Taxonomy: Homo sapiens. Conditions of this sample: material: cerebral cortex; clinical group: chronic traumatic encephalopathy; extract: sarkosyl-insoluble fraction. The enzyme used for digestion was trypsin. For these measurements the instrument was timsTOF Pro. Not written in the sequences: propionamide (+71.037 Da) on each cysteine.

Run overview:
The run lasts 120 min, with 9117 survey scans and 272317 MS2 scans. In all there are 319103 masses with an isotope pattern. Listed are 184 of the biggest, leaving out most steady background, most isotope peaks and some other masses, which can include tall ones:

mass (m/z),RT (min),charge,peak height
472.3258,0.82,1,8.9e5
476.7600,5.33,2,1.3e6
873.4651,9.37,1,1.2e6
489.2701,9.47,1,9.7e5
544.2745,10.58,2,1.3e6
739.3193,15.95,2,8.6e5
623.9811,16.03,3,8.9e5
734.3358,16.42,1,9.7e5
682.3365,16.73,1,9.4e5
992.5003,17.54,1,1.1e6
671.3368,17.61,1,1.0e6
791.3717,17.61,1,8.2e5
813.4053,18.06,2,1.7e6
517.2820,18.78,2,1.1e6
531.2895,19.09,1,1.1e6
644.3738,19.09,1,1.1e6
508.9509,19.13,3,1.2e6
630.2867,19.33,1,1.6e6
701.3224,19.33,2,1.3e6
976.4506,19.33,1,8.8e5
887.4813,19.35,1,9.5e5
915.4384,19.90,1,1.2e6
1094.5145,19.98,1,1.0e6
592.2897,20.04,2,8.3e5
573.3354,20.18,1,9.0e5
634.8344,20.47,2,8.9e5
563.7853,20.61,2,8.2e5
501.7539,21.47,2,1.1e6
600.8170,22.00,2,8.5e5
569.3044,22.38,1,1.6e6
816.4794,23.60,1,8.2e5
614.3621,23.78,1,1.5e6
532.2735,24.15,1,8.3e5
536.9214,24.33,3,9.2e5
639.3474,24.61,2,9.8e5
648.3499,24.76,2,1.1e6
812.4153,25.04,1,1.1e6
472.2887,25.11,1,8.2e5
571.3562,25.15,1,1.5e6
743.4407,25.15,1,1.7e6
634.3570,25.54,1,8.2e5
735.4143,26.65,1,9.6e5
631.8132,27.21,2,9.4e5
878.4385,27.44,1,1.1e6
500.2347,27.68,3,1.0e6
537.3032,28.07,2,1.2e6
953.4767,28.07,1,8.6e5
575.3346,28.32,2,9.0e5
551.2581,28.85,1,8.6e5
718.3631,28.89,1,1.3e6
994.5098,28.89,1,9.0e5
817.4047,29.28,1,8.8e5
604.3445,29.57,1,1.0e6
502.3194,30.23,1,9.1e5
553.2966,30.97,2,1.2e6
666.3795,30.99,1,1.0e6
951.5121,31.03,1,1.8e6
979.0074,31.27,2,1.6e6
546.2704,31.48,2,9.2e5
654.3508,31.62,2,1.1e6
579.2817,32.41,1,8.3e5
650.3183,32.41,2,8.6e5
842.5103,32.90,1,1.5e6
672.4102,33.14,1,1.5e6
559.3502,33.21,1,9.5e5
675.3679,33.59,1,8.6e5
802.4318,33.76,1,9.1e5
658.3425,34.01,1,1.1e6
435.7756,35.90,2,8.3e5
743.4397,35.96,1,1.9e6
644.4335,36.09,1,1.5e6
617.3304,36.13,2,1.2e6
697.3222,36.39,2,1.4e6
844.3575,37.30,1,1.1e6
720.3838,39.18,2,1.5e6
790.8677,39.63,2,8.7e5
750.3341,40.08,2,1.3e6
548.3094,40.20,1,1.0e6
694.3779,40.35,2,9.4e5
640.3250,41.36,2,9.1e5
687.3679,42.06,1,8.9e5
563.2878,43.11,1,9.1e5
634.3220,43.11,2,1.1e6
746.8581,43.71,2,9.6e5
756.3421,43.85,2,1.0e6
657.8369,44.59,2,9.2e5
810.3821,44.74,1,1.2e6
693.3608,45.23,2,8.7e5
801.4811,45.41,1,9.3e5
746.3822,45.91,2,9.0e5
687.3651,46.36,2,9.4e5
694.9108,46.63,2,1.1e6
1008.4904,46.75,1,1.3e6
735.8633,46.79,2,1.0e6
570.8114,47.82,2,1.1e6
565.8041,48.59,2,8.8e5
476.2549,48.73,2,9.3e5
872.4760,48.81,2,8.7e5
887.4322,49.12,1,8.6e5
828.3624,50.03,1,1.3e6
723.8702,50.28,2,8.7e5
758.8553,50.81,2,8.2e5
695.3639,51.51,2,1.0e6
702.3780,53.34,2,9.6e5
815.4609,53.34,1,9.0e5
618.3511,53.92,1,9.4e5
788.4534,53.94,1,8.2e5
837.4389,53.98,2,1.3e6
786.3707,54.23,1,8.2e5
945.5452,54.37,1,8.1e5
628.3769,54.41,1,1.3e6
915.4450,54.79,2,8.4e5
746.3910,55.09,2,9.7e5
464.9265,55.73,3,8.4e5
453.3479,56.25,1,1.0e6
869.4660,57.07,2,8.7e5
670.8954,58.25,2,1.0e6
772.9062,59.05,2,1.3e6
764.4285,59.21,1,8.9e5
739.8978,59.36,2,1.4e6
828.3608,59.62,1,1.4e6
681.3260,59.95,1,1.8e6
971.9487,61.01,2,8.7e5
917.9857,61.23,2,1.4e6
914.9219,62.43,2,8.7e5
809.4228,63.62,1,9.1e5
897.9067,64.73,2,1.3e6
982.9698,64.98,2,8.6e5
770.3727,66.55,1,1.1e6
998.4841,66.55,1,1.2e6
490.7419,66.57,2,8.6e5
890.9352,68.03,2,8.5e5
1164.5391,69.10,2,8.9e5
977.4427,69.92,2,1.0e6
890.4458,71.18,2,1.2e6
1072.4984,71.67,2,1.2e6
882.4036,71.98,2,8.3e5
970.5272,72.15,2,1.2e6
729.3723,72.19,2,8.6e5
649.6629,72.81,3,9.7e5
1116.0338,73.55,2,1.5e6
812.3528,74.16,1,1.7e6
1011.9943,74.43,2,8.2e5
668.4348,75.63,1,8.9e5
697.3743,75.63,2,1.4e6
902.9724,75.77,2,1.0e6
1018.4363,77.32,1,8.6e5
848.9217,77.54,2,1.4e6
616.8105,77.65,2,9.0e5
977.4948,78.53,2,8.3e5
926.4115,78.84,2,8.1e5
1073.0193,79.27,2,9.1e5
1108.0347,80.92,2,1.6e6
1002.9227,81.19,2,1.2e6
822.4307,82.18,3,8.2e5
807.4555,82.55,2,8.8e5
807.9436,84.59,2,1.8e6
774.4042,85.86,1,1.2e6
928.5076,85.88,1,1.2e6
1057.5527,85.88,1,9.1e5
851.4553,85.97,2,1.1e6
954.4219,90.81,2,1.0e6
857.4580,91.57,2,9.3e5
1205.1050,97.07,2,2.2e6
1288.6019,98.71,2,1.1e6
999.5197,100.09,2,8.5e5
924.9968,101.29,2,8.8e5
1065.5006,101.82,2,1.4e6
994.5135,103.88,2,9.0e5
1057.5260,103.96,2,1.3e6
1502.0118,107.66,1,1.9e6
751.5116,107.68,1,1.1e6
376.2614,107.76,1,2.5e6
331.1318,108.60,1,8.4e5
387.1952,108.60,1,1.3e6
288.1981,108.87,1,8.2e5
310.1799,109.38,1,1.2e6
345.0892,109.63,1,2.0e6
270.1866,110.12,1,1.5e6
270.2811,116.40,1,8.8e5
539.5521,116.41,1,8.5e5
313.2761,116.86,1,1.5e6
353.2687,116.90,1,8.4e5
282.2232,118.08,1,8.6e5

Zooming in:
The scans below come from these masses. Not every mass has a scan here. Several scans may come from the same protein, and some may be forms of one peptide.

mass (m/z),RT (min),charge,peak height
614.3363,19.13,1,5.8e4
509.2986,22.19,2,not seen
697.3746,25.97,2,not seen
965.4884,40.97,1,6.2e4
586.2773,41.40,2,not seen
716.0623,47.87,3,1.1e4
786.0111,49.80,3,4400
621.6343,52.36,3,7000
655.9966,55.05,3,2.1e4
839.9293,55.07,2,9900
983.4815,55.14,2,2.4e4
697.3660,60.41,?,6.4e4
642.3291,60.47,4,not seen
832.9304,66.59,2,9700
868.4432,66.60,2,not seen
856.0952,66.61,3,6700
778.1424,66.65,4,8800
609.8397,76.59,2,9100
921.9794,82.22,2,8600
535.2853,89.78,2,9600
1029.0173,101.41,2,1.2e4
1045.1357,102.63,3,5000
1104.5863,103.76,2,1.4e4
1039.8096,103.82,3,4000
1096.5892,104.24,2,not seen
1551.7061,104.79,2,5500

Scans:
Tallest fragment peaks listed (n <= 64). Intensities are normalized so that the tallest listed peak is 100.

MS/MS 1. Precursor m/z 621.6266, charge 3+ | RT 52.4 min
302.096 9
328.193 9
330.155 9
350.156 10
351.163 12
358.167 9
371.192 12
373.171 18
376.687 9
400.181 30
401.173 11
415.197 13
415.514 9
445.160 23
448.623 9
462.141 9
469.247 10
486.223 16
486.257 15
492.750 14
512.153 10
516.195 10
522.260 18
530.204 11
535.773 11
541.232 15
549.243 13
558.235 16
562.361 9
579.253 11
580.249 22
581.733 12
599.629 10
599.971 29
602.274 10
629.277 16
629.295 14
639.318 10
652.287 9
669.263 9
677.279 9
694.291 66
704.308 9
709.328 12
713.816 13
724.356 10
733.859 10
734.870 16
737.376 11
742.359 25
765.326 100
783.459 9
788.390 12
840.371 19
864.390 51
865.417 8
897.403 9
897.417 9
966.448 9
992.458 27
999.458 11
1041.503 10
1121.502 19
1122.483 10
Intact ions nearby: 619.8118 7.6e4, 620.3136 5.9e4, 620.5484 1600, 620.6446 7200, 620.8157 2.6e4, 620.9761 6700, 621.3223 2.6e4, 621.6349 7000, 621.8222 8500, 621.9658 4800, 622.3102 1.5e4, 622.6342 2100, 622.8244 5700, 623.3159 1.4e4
Marked peaks:
* 765.326 = y7
* 694.291 = y6
* 864.390 = y8
* 992.458 = y9
* 742.359 = b7
* 580.249 = y5
* 1121.502 = y10
* 629.277 = b6
* 371.192 = int LEQ
* 999.458 = b9
* 350.156 = y3
* 724.356 = b7-H2O
* 302.096 = int ADD
Peptide: LADDVDLEQVANETHGH (99%)

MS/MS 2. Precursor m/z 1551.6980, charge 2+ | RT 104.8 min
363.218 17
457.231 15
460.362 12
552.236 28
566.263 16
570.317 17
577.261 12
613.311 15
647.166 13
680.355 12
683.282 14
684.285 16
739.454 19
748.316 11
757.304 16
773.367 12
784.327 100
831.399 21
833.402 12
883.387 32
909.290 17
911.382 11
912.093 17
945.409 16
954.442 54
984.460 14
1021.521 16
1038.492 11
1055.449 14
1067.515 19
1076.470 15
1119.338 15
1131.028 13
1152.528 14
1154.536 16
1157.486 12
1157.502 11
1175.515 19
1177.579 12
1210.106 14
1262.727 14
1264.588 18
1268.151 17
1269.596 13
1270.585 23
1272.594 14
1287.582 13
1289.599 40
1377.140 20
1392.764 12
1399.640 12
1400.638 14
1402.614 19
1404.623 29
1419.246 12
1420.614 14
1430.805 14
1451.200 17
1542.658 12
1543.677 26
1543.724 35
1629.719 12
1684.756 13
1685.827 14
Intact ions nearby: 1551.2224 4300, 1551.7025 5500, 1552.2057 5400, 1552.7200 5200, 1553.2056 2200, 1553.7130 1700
Marked peaks:
* 784.327 = y6
* 954.442 = y8
* 883.387 = y7
* 552.236 = y4
* 1270.585 = b11-H2O
* 1175.515 = b10
* 1067.515 = y9
* 945.409 = b8
* 1154.536 = y10
* 457.231 = int DLID
* 1400.638 = y12
* 683.282 = y5
* 1684.756 = b15-H2O
* 1269.596 = y11
* 1157.502 = b10-H2O
Peptide: MDLIDLEDETIDAEVMN[+0.9840]SLAVTMDDFR (65%); else MDLIDLEDETIDAEVMNSLAVTMDDFR as its M+1 isotope (15%)
Either deamidation, or the instrument picked a heavier isotope.

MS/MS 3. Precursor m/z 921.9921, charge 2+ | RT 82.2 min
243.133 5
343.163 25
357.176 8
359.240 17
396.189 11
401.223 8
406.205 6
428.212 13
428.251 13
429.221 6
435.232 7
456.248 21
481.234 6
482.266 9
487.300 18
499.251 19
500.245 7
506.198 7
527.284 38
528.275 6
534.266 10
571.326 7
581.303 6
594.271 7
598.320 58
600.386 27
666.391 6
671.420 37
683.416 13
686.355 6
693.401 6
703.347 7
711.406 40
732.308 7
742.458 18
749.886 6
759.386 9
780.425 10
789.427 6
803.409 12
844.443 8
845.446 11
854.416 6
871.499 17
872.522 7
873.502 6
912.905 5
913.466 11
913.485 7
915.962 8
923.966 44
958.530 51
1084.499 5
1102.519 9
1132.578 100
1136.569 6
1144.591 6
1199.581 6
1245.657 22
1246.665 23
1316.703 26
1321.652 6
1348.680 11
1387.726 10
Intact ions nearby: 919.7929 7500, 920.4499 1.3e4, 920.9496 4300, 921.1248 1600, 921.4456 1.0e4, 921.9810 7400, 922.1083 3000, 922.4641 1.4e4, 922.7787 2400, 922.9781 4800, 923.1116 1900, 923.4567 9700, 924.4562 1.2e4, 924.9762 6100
Marked peaks:
* 1132.578 = y10
* 598.320 = b7
* 958.530 = y9
* 711.406 = b8
* 527.284 = b6
* 671.420 = y6
* 600.386 = y5
* 1316.703 = y12
* 343.163 = b4
* 1246.665 = y11+i
* 1245.657 = y11
* 456.248 = b5
* 742.458 = y7
* 487.300 = y4
* 359.240 = y3
* 871.499 = y8
* 428.251 = a5
* 1387.726 = y13
* 357.176 = int GADL
* 913.485 = p-NH3²⁺
* 693.401 = b8-H2O
Peptide: VGADLAALCSEAALQAIR (99%)

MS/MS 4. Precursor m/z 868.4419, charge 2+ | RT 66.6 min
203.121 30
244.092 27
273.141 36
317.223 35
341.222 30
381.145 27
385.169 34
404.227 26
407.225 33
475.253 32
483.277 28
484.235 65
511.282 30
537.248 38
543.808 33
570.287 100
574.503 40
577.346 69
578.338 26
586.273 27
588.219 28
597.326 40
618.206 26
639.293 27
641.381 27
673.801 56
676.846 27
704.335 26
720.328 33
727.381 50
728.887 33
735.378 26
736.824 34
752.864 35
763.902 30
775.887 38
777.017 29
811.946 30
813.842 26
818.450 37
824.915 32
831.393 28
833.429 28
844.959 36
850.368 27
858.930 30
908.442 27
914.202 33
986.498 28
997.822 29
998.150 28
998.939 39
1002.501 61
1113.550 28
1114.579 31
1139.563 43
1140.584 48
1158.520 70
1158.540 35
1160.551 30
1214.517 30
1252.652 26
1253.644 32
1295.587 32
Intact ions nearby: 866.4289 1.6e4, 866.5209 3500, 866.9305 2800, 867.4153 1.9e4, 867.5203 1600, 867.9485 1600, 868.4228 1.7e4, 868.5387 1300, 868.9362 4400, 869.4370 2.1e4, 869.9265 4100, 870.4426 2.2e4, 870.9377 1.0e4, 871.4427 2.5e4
Marked peaks:
* 570.287 = y9²⁺
* 484.235 = b5
* 1002.501 = y8
* 1139.563 = y9
* 597.326 = b6
* 775.887 = y13-NH3²⁺
* 385.169 = b4
* 1253.644 = y10+i
* 908.442 = b8
* 1252.652 = y10
Peptide: APDTVIHCEGEPIKR (40%)

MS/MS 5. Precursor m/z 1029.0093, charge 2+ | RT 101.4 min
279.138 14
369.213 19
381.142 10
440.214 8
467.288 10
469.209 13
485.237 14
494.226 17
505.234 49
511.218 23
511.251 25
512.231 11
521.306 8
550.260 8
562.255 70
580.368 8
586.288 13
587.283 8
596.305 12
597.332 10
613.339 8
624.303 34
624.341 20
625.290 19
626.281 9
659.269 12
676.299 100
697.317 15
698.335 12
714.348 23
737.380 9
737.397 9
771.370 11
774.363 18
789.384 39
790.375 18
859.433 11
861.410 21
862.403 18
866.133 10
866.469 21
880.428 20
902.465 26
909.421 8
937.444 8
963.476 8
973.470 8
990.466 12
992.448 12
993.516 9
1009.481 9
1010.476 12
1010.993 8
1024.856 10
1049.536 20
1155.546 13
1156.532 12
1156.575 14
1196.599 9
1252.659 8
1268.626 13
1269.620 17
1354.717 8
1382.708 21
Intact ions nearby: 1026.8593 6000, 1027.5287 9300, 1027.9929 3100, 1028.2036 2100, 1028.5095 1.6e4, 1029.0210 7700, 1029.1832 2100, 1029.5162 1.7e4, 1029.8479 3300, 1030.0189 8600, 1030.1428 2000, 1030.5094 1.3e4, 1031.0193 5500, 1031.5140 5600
Marked peaks:
* 676.299 = y6
* 562.255 = y5
* 505.234 = y4
* 789.384 = y7
* 902.465 = y8
* 714.348 = b8
* 861.410 = b9
* 1049.536 = y9
* 625.290 = b7-H2O
* 1269.620 = b12+i
* 697.317 = b8-NH3
* 279.138 = y2
* 485.237 = b5
* 1268.626 = b12
* 1155.546 = b11
* 586.288 = b6
* 990.466 = b10-H2O
* 659.269 = y6-NH3
* 771.370 = y7-H2O
* 1196.599 = y10
* 626.281 = b7-NH3
Peptide: AVANETGAFFFLINGPEIM[+15.9949] (99%)

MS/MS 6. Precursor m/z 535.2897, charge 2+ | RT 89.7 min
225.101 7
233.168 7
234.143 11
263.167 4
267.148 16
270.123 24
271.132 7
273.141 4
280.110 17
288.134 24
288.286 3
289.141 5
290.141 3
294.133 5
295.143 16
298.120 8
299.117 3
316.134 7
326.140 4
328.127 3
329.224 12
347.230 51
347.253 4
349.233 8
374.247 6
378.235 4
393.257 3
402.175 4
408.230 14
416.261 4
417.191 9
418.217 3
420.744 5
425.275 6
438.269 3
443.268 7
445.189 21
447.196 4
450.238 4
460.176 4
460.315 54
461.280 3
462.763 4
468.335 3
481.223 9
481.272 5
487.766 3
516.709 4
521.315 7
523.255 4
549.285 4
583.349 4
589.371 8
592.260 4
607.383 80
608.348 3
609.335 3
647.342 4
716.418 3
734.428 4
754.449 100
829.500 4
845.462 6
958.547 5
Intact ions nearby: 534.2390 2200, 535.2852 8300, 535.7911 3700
Marked peaks:
* 754.449 = y6
* 607.383 = y5
* 460.315 = y4
* 347.230 = y3
* 288.134 = a2
* 445.189 = b3-H2O
* 295.143 = int FF
* 267.148 = int FF-CO
* 408.230 = int FFL
* 329.224 = y3-H2O
* 234.143 = y2
* 481.223 = int WFF
* 589.371 = y5-H2O
* 298.120 = b2-H2O
* 521.315 = int FFLL
* 316.134 = b2
* 374.247 = int FLL
* 592.260 = b4-H2O
* 461.280 = int FLLS
Peptide: EWFFLLSK (50%); else EWFFLISK (50%)
Leucine and isoleucine cannot be told apart here.

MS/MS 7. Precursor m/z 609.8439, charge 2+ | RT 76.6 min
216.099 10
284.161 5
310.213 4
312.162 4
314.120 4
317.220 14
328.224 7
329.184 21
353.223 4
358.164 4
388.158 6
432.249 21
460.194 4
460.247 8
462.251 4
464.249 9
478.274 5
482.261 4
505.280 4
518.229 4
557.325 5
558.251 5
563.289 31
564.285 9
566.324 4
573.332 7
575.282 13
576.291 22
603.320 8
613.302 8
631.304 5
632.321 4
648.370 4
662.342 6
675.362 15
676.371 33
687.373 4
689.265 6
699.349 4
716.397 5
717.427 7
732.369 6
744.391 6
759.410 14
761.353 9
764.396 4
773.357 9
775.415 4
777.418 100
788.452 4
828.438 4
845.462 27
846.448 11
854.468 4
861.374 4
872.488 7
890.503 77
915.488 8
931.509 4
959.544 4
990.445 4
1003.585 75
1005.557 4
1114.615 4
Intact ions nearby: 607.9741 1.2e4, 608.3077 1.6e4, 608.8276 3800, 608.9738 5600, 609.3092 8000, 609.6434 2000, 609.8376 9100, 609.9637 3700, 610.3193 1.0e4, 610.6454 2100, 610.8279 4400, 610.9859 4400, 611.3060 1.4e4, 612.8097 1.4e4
Marked peaks:
* 777.418 = y7
* 890.503 = y8
* 1003.585 = y9
* 676.371 = y6
* 563.289 = y5
* 432.249 = y4
* 329.184 = b3
* 759.410 = y7-H2O
* 317.220 = y3
* 216.099 = b2
* 328.224 = int LLT
* 872.488 = y8-H2O
* 557.325 = y10-H2O²⁺
* 310.213 = int LLT-H2O
* 1114.615 = y10-NH3
* 312.162 = b3-NH3
* 566.324 = y10²⁺
Peptide: SQLLTLMDGLK (99%)

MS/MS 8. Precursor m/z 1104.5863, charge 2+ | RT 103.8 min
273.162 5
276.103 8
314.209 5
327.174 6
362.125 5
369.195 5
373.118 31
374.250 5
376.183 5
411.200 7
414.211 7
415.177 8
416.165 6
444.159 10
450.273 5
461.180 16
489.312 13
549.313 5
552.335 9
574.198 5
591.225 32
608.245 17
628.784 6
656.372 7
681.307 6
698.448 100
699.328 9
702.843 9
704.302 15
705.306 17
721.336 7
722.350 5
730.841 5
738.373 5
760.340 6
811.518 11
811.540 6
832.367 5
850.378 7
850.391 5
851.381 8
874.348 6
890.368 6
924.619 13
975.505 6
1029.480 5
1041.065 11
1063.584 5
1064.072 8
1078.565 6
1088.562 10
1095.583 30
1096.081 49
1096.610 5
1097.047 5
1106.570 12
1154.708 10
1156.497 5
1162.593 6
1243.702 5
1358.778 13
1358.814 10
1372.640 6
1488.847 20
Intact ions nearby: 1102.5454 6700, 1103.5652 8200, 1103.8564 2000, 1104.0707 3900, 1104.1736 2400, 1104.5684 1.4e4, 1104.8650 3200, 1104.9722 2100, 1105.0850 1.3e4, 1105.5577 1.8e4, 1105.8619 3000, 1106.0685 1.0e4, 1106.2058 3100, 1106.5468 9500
Marked peaks:
* 698.448 = y6
* 1096.081 = p-NH3²⁺
* 591.225 = b5-NH3
* 373.118 = b3-NH3
* 1095.583 = p-H2O²⁺
* 608.245 = b5
* 461.180 = b4
* 704.302 = b6-NH3
* 1358.778 = y12
* 924.619 = y8
* 811.518 = y7
* 1154.708 = y10
* 444.159 = b4-NH3
* 276.103 = b2
* 721.336 = b6
* 850.378 = b7
* 890.368 = b8-NH3
* 832.367 = b7-H2O
Peptide: QM[+15.9949]NAFLEGFTELLPIDLIK (99%)

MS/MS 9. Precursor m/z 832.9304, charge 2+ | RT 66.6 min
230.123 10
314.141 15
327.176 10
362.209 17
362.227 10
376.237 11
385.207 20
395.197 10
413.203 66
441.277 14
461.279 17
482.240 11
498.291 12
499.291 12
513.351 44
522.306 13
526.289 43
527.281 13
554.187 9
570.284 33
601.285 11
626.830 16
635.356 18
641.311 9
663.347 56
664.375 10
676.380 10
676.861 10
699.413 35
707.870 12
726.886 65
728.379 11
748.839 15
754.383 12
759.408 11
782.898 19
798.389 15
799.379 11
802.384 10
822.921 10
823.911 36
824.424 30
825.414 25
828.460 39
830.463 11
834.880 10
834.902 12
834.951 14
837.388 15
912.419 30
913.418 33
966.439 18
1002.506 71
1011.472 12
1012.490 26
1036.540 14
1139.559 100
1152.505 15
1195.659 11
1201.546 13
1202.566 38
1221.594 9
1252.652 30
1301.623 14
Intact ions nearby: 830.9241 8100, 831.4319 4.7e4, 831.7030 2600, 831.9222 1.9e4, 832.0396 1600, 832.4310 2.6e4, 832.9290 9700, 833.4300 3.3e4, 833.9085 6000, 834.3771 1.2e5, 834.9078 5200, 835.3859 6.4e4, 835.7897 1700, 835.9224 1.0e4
Marked peaks:
* 1139.559 = y9
* 1002.506 = y8
* 413.203 = b4
* 726.886 = y12²⁺
* 663.347 = b6
* 513.351 = y4
* 526.289 = b5
* 828.460 = y7
* 823.911 = p-H2O²⁺
* 699.413 = y6
* 570.284 = y9²⁺
* 1252.652 = y10
* 824.424 = p-NH3²⁺
* 385.207 = a4
* 635.356 = a6
* 966.439 = b8
* 626.830 = y10²⁺
* 1152.505 = b10
* 837.388 = b7
* 498.291 = a5
* 395.197 = b4-H2O
Peptide: PDTVIHCEGEPIKR (99%)

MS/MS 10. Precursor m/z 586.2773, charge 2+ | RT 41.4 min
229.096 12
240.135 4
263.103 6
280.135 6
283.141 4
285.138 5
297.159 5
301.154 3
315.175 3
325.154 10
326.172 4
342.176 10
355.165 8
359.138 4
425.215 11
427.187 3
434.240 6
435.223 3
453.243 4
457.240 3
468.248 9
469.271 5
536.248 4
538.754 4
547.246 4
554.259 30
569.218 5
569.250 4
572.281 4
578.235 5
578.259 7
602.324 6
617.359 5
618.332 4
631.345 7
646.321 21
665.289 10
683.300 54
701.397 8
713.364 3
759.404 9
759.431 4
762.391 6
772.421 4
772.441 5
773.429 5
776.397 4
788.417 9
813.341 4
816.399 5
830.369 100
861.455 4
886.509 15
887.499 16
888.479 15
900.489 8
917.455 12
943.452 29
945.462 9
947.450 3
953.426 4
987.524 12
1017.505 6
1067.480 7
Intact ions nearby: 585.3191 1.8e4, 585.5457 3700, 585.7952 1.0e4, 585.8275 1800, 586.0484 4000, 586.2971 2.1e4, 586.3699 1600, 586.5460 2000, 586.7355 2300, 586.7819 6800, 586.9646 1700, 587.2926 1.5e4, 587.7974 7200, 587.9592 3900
Marked peaks:
* 830.369 = y6
* 683.300 = y5
* 554.259 = y4
* 943.452 = y7
* 229.096 = b2
* 425.215 = y3
* 325.154 = b3-NH3
* 665.289 = y5-H2O
* 342.176 = b3
* 536.248 = y4-H2O
* 813.341 = y6-NH3
Peptide: NNIFEESYR (99%)

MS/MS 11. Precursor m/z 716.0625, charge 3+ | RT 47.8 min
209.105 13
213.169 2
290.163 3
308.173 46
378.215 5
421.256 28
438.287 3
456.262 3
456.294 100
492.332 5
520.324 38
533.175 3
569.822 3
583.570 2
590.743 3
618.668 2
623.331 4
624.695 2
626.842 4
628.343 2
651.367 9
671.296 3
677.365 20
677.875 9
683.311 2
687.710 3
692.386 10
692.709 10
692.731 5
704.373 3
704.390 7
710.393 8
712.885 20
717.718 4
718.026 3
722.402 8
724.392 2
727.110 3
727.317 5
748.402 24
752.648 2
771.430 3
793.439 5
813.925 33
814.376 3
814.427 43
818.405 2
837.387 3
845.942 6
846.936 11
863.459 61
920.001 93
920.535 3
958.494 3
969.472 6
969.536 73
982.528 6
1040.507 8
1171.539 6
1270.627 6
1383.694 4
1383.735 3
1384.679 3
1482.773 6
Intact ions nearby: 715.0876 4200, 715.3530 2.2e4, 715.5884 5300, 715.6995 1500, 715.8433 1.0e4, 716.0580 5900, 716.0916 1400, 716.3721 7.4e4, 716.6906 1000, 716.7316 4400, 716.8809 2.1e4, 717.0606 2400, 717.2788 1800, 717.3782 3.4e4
Marked peaks:
* 456.294 = y4
* 920.001 = y17²⁺
* 969.536 = y18²⁺
* 863.459 = y16²⁺
* 308.173 = b3
* 814.427 = y15²⁺+i
* 520.324 = b5
* 813.925 = y15²⁺
* 421.256 = b4
* 748.402 = y14²⁺
* 712.885 = y13²⁺
* 677.365 = y12²⁺
* 209.105 = b2
* 651.367 = b6
* 722.402 = b7
* 704.390 = b7-H2O
* 982.528 = y9
* 845.942 = b16²⁺
* 492.332 = a5
* 793.439 = b8
* 626.842 = y11²⁺
* 290.163 = b3-H2O
* 704.373 = y13-NH3²⁺
* 771.430 = y7
* 569.822 = y10²⁺
Peptide: AHVIVMAATNRPNSIDPALR (99%)

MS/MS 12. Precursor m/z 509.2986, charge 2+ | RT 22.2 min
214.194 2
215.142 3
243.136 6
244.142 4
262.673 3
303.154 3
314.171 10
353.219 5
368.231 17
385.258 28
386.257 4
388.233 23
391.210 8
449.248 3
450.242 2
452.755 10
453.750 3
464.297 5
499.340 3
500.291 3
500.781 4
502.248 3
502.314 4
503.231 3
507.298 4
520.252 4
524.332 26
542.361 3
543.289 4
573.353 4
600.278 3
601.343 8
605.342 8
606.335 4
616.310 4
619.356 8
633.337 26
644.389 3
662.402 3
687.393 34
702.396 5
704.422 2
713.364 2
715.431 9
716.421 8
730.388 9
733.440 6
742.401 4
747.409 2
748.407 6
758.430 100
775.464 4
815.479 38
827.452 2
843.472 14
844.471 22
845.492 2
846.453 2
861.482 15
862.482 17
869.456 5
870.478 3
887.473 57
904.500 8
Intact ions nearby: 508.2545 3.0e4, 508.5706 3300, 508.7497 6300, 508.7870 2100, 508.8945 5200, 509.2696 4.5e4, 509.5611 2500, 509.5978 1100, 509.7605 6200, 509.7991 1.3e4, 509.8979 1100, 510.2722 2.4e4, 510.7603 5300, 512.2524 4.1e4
Marked peaks:
* 758.430 = y6-NH3
* 887.473 = y7-NH3
* 815.479 = a7
* 687.393 = y5-NH3
* 385.258 = y3
* 633.337 = b5
* 524.332 = y4-NH3
* 388.233 = y6²⁺
* 368.231 = y3-NH3
* 843.472 = b7
* 452.755 = y7²⁺
* 314.171 = b3
* 730.388 = b6
* 391.210 = int AYR
* 904.500 = y7
* 605.342 = a5
* 243.136 = b2
* 702.396 = a6
* 500.781 = p-NH3²⁺
* 520.252 = int EAYR
* 775.464 = y6
* 616.310 = b5-NH3
* 215.142 = a2
* 262.673 = y4-NH3²⁺
* 500.291 = p-H2O²⁺
* 713.364 = b6-NH3
* 704.422 = y5
Peptide: LEAYRPIR (99%)

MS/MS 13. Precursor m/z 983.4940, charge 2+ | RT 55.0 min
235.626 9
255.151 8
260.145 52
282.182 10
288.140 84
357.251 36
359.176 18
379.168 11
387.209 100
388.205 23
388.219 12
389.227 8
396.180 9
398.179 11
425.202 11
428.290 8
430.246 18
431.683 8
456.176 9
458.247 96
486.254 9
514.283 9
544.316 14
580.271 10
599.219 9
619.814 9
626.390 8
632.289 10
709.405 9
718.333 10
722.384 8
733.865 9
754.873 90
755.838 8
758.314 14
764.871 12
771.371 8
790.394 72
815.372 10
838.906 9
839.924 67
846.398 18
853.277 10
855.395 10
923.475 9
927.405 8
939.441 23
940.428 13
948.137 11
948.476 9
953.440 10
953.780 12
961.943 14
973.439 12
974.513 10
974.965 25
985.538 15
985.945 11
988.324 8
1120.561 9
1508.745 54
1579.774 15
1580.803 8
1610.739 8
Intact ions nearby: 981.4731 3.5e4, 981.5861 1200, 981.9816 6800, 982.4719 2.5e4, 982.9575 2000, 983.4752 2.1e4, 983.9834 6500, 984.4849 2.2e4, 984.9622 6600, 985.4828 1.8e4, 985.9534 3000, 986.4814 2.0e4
Marked peaks:
* 387.209 = b3
* 458.247 = b4
* 754.873 = y13²⁺
* 288.140 = b2
* 790.394 = y14²⁺
* 839.924 = y15²⁺
* 1508.745 = y13
* 260.145 = a2
* 357.251 = y3
* 974.965 = p-NH3²⁺
* 846.398 = y7
* 430.246 = a4
* 1579.774 = y14
* 1120.561 = b10
* 771.371 = b7
Peptide: CIVAPDTVIHCEGEPIK (80%)

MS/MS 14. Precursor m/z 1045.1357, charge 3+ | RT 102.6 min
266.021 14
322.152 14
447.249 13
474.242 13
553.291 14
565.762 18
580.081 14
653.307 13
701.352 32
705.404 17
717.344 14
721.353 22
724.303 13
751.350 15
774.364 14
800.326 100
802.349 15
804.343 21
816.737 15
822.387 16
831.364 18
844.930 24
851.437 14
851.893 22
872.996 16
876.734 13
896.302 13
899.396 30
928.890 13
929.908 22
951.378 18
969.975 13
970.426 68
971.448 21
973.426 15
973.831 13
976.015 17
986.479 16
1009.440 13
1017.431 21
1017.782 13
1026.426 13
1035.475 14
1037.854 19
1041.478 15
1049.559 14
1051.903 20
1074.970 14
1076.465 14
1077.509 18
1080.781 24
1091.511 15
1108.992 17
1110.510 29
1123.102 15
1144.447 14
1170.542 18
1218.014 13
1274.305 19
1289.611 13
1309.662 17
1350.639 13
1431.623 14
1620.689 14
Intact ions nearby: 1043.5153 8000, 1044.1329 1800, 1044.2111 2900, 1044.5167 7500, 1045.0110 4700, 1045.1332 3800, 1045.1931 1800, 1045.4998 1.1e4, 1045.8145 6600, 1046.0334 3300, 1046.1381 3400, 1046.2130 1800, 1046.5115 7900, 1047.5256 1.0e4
Marked peaks:
* 800.326 = y6
* 970.426 = y8
* 701.352 = b6
* 899.396 = y7
* 1170.542 = y10
* 1431.623 = y12
Peptide: MDLIDLEDETIDAEVM[+15.9949]NSLAVTM[+15.9949]DDFR (60%)

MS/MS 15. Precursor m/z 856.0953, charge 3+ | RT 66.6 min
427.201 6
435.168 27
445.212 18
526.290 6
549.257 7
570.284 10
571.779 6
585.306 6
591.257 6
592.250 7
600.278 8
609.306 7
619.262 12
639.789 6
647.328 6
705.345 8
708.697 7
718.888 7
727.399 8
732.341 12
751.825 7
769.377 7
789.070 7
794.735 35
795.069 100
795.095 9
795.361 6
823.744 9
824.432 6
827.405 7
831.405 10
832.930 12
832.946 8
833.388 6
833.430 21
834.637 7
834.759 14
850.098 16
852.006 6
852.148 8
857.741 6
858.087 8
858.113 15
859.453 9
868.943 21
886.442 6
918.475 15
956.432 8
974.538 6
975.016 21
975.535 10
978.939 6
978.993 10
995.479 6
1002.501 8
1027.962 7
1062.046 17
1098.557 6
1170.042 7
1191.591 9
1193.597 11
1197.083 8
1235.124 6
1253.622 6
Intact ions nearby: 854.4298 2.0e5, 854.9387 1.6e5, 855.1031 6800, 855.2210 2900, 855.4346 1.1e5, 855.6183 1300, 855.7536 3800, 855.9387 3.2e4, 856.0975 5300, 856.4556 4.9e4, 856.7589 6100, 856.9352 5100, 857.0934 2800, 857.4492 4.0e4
Marked peaks:
* 794.735 = y20³⁺
* 833.430 = y14²⁺+i
* 445.212 = b4
* 850.098 = p-H2O³⁺
* 619.262 = b5
* 732.341 = b6
* 832.930 = y14²⁺
* 831.405 = b7
* 570.284 = y9²⁺
* 1191.591 = y20²⁺
* 859.453 = y15-H2O²⁺
* 1002.501 = y8
* 1235.124 = y21²⁺
* 974.538 = y17²⁺
* 427.201 = b4-H2O
Peptide: PSPYCIVAPDTVIHCEGEPIKR (85%)

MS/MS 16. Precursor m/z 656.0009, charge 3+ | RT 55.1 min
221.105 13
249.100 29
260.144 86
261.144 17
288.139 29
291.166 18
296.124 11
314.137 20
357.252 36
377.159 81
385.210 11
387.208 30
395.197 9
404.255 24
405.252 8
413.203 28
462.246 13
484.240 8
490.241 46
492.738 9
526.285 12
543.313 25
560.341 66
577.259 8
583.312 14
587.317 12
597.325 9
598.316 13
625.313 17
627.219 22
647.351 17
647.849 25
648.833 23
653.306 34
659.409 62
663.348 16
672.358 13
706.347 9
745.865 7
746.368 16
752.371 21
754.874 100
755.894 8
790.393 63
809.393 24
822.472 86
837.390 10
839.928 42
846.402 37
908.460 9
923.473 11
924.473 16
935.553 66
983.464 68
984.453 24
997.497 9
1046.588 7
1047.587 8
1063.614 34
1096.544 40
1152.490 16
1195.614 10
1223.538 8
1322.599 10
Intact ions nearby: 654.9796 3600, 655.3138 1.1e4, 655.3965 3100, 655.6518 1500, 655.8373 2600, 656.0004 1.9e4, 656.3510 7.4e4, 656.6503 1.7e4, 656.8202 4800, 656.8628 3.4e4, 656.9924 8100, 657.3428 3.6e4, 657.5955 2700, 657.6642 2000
Marked peaks:
* 754.874 = y13²⁺
* 260.144 = a2
* 983.464 = y8
* 790.393 = y14²⁺
* 839.928 = y15²⁺
* 1096.544 = y9
* 846.402 = y7
* 357.252 = y3
* 387.208 = b3
* 288.139 = b2
* 413.203 = int PDTV
* 543.313 = y5
* 648.833 = y11²⁺
* 314.137 = int PDT
* 663.348 = int PDTVIH
* 746.368 = y13-NH3²⁺
* 672.358 = y6
* 598.316 = y10²⁺
* 526.285 = y5-NH3
* 296.124 = int PDT-H2O
* 1195.614 = y10
* 706.347 = y12²⁺
* 745.865 = y13-H2O²⁺
Peptide: CIVAPDTVIHCEGEPIK (99%)

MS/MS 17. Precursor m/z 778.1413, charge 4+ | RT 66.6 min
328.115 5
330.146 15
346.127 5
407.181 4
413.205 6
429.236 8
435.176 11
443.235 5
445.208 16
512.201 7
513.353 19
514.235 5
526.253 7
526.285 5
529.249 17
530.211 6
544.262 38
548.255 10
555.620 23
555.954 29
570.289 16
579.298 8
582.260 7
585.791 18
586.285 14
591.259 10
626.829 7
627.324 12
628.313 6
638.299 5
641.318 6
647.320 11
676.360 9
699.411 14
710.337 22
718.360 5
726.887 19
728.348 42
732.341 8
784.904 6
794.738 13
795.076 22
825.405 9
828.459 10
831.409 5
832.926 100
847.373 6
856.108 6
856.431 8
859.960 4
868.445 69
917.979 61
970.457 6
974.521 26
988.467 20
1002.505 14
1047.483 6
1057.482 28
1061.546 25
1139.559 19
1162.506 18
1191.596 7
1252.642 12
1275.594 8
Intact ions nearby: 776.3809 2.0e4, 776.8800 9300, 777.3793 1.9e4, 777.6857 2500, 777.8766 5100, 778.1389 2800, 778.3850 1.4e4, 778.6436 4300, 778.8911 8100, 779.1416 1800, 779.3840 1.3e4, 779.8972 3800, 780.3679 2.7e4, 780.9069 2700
Against scan 15, the neutral mass is about 543.27 Da heavier. Recurring here: scan 15's y8, y9²⁺, y14²⁺, y17²⁺, y20²⁺ and y20³⁺. Shifted by that mass: scan 15's b4 to 988.467 (b9 here), b6 to 1275.594 (b11 here).
Marked peaks:
* 832.926 = y14²⁺
* 868.445 = y15²⁺
* 917.979 = y16²⁺
* 728.348 = b7
* 544.262 = b5
* 555.954 = y14³⁺+i
* 974.521 = y17²⁺
* 1061.546 = y18²⁺
* 555.620 = y14³⁺
* 710.337 = b7-H2O
* 795.076 = y20³⁺+i
* 988.467 = b9
* 513.353 = y4
* 726.887 = y12²⁺
* 1139.559 = y9
* 1162.506 = b10
* 445.208 = int PSPY
* 570.289 = y9²⁺
* 1002.505 = y8
* 699.411 = y6
* 794.738 = y20³⁺
* 1252.642 = y10
* 647.320 = int PYCIV
* 828.459 = y7
* 548.255 = int PYCI
* 676.360 = y11²⁺
* 825.405 = b8
* 579.298 = y15³⁺
* 1275.594 = b11
* 429.236 = b4
* 732.341 = int PSPYCI
* 526.253 = b5-H2O
* 1191.596 = y20²⁺
* 626.829 = y10²⁺
* 970.457 = b9-H2O
* 856.108 = y22³⁺
* 413.205 = int PDTV
* 641.318 = b6
* 328.115 = int ETD-H2O
* 526.285 = int PDTVI
* 346.127 = int ETD
* 718.360 = int PYCIVA
Peptide: VVETDPSPYCIVAPDTVIHCEGEPIKR (99%)

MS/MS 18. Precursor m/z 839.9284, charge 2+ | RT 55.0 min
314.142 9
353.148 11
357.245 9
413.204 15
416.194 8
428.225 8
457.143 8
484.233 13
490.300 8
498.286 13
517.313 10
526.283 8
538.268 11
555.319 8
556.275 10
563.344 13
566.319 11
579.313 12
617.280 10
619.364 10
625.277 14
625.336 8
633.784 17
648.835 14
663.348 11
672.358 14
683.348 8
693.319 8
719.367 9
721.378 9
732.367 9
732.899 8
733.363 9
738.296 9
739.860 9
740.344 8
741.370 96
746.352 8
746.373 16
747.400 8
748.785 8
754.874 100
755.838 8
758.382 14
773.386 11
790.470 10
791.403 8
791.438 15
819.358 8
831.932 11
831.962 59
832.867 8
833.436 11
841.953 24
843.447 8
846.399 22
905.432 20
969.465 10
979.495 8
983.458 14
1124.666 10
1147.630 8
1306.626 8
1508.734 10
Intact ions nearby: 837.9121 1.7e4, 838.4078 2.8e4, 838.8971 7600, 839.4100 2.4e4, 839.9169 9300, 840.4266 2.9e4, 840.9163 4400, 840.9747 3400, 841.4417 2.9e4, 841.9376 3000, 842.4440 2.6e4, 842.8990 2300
Relative to scan 16, the neutral mass is about 287.14 Da lighter. The peaks in common include scan 16's y3, y6, y7, y8, y11²⁺ and y13²⁺.
Marked peaks:
* 754.874 = y13²⁺
* 846.399 = y7
* 413.204 = int PDTV
* 672.358 = y6
* 983.458 = y8
* 648.835 = y11²⁺
* 484.233 = b5
* 833.436 = b8
* 663.348 = int PDTVIH
* 1508.734 = y13
* 357.245 = y3
* 746.352 = y13-NH3²⁺
* 526.283 = y5-NH3
Peptide: VAPDTVIHCEGEPIK (99%)

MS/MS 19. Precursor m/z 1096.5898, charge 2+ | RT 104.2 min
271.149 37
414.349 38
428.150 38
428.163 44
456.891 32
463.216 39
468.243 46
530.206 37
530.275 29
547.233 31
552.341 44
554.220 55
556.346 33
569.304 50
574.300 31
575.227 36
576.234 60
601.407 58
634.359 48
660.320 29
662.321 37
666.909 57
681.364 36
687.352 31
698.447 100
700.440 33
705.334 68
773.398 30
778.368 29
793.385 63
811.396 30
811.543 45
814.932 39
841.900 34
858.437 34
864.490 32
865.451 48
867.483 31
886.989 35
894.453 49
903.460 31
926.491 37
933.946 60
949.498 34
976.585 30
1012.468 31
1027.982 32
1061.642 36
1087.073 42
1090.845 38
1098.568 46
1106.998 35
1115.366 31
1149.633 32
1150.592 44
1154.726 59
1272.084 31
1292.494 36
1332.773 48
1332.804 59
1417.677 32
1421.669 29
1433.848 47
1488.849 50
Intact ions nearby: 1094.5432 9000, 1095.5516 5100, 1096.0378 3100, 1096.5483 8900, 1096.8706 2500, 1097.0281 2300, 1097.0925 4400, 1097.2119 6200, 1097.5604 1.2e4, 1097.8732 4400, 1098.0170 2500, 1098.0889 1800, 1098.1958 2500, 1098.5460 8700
Compared with scan 8, this peptide measures about 15.99 Da lighter. Shared peaks include scan 8's y6 and y10. Moved by the same mass: scan 8's b6 to 705.334.
Marked peaks:
* 698.447 = y6
* 705.334 = b6
* 1154.726 = y10
* 811.543 = y7
* 428.163 = b4-NH3
* 575.227 = b5-NH3
Peptide: QMNAFLEGFTELLPIDLIK (60%); else M[+15.9949]SFLRITPSTHSSVSSGLLR (5%)
Different peptides fit this precursor.

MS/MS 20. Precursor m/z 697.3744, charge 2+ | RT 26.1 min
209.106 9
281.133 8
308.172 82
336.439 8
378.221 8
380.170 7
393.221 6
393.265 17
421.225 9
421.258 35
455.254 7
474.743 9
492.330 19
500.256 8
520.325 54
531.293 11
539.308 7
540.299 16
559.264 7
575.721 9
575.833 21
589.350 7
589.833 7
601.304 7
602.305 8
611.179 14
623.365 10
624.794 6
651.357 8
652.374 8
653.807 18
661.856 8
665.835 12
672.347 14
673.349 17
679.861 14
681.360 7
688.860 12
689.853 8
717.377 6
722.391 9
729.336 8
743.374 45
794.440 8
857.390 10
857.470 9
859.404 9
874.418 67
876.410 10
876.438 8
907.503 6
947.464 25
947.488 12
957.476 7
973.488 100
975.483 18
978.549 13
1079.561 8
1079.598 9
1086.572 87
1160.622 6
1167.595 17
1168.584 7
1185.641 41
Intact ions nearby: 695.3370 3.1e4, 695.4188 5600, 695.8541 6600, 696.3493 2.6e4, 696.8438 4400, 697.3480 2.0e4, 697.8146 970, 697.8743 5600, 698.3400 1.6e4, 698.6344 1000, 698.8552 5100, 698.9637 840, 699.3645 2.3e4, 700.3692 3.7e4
Compared with scan 11, the neutral mass is about 752.43 Da lighter. Recurring here: scan 11's b2, b3, b4, b5, b6 and b7.
Marked peaks:
* 973.488 = y9
* 1086.572 = y10
* 308.172 = b3
* 874.418 = y8
* 520.325 = b5
* 743.374 = y7
* 1185.641 = y11
* 421.258 = b4
* 492.330 = a5
* 672.347 = y6
* 688.860 = p-NH3²⁺
* 857.390 = y8-NH3
* 623.365 = a6
* 722.391 = b7
* 209.106 = b2
* 500.256 = y4
* 661.856 = y12²⁺
* 651.357 = b6
* 601.304 = y5
Peptide: AHVIVMAATNRPN (99%)

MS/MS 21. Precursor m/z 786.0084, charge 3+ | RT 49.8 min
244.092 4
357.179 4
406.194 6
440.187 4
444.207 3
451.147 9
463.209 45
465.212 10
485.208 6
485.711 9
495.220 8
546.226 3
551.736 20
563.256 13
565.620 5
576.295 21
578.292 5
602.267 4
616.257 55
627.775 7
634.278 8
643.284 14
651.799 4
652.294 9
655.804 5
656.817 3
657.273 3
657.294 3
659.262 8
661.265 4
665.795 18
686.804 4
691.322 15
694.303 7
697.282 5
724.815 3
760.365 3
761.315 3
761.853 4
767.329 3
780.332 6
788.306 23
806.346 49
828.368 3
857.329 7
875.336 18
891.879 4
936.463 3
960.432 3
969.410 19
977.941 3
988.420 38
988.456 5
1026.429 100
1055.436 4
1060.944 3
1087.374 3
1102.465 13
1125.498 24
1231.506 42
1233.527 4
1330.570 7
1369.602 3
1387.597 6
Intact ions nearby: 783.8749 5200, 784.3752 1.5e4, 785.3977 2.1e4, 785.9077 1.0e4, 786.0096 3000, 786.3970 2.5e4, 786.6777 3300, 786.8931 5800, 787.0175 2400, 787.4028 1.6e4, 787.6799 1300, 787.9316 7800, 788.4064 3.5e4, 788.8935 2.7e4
Marked peaks:
* 1026.429 = y9
* 616.257 = b10²⁺
* 806.346 = y7
* 463.209 = y4
* 1231.506 = b10
* 988.420 = b8
* 1125.498 = y10
* 788.306 = b6
* 576.295 = y5
* 551.736 = b9²⁺
* 969.410 = y8
* 665.795 = b11²⁺
* 875.336 = b7
* 691.322 = y6
* 1102.465 = b9
* 563.256 = y10²⁺
* 451.147 = int GYDD
* 485.711 = b8-H2O²⁺
* 659.262 = b5
* 857.329 = b7-H2O
* 627.775 = y11²⁺
* 694.303 = b12²⁺
* 1330.570 = b11
* 780.332 = p-NH3³⁺
* 485.208 = y8²⁺
* 1387.597 = b12
* 244.092 = int NE
* 357.179 = int LNE
* 960.432 = a8
* 657.273 = b11-NH3²⁺
* 444.207 = int ESLN
Peptide: REDEEESLNEVGYDDIGGCR (99%)

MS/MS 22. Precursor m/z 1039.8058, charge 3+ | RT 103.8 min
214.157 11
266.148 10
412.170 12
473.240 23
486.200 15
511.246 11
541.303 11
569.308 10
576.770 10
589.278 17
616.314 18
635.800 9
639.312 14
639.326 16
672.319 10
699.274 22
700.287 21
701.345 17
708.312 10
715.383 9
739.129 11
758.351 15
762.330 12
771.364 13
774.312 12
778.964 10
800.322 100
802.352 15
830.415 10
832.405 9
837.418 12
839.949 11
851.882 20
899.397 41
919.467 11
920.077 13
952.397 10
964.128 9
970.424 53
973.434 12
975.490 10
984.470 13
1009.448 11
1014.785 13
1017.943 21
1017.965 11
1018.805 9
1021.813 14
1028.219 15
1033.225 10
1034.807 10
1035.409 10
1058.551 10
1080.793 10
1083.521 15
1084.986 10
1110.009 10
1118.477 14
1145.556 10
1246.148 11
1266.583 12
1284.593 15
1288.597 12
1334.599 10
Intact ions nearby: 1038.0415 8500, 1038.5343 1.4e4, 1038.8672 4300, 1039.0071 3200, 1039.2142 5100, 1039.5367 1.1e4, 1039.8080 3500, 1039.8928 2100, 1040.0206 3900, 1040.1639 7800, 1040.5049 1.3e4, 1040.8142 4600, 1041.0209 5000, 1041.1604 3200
Marked peaks:
* 800.322 = y6
* 970.424 = y8
* 899.397 = y7
* 473.240 = b4
* 699.274 = y5
* 701.345 = b6
* 1083.521 = y9
* 1284.593 = y11
* 920.077 = y24³⁺
* 1266.583 = y11-H2O
* 1288.597 = b11
* 576.770 = y10-H2O²⁺
* 708.312 = y12²⁺
Peptide: MDLIDLEDETIDAEVMNSLAVTM[+15.9949]DDFR (90%)

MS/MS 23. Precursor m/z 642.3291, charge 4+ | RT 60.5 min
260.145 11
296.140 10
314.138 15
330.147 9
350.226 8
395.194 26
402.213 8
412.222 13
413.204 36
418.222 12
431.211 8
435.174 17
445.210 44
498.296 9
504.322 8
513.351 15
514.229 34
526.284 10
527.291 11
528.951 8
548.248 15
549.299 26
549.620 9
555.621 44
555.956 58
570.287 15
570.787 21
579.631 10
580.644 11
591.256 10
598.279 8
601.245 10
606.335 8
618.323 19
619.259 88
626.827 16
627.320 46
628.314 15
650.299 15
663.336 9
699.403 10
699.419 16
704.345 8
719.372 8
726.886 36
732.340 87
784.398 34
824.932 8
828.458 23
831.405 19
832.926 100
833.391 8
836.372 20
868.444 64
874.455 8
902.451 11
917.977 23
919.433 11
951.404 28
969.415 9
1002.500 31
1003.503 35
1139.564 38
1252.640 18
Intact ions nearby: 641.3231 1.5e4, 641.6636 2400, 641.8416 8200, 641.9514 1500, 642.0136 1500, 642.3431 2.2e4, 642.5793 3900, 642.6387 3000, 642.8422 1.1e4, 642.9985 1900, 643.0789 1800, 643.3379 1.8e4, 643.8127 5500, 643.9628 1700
Same neutral mass as scan 15, in a different charge state, but 6 min earlier. Shared peaks include that scan's b4, b5, b6, b7, y8, y9²⁺ and y14²⁺.
Marked peaks:
* 832.926 = y14²⁺
* 619.259 = b5
* 732.340 = b6
* 868.444 = y15²⁺
* 555.956 = y14³⁺+i
* 555.621 = y14³⁺
* 445.210 = b4
* 1139.564 = y9
* 726.886 = y12²⁺
* 413.204 = int PDTV
* 1003.503 = y8+i
* 784.398 = y13²⁺
* 1002.500 = y8
* 828.458 = y7
* 917.977 = y16²⁺
* 570.787 = y9²⁺+i
* 618.323 = y10-NH3²⁺
* 831.405 = b7
* 1252.640 = y10
* 626.827 = y10²⁺
* 699.419 = y6
* 513.351 = y4
* 570.287 = y9²⁺
* 314.138 = int PDT
* 418.222 = y10³⁺
* 902.451 = b8
* 601.245 = b5-H2O
* 591.256 = a5
* 874.455 = a8
* 704.345 = a6
Peptide: PSPYCIVAPDTVIHCEGEPIKR (99%)

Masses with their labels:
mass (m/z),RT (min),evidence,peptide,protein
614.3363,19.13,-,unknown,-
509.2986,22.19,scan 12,LEAYRPIR,VCP
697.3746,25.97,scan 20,AHVIVMAATNRPN,VCP
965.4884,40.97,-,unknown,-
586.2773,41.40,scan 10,NNIFEESYR,NEDD4L
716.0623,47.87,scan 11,AHVIVMAATNRPNSIDPALR,VCP
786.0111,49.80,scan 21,REDEEESLNEVGYDDIGGCR,VCP
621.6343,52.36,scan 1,LADDVDLEQVANETHGH,VCP
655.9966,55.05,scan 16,CIVAPDTVIHCEGEPIK,VCP
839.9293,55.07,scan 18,VAPDTVIHCEGEPIK,VCP
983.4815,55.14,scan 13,CIVAPDTVIHCEGEPIK (uncertain),"VCP, if the peptide is right"
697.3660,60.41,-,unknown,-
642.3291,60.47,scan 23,PSPYCIVAPDTVIHCEGEPIKR,VCP
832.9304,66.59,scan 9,PDTVIHCEGEPIKR,VCP
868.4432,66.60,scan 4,APDTVIHCEGEPIKR (only a guess),"VCP, if the peptide is right"
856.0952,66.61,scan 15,PSPYCIVAPDTVIHCEGEPIKR,VCP
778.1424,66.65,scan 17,VVETDPSPYCIVAPDTVIHCEGEPIKR,VCP
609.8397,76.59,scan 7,SQLLTLMDGLK,VCP
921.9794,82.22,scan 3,VGADLAALCSEAALQAIR,VCP
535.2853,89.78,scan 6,EWFFLLSK (I or L uncertain),NEDD4L (or a close relative)
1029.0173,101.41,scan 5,AVANETGAFFFLINGPEIM[+15.9949],VCP
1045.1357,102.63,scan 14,MDLIDLEDETIDAEVM[+15.9949]NSLAVTM[+15.9949]DDFR (uncertain),"VCP, if the peptide is right"
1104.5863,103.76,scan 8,QM[+15.9949]NAFLEGFTELLPIDLIK,NEDD4L
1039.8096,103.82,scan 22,MDLIDLEDETIDAEVMNSLAVTM[+15.9949]DDFR,VCP
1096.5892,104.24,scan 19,QMNAFLEGFTELLPIDLIK (uncertain),"NEDD4L, if the peptide is right"
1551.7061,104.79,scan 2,MDLIDLEDETIDAEVMN[+0.9840]SLAVTMDDFR (uncertain),VCP

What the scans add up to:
- Scans 1, 2, 3, 5, 7, 9, 11, 12, 15, 16, 17, 18, 20, 21, 22 and 23: 14 peptides of Transitional endoplasmic reticulum ATPase (VCP, P55072). These scans cover residues 140-147, 165-210, 257-275, 326-336, 339-358, 390-424 and 427-453 of its 806 residues. Scans 4, 13 and 14 may belong here too.
- Scans 6, 8 and 10: 3 peptides of E3 ubiquitin-protein ligase NEDD4-like (NEDD4L, Q96PU5). These scans cover residues 625-633, 666-673 and 823-841 of its 975 residues. 1 of the peptides could also come from a close relative. Scan 19 may belong here too.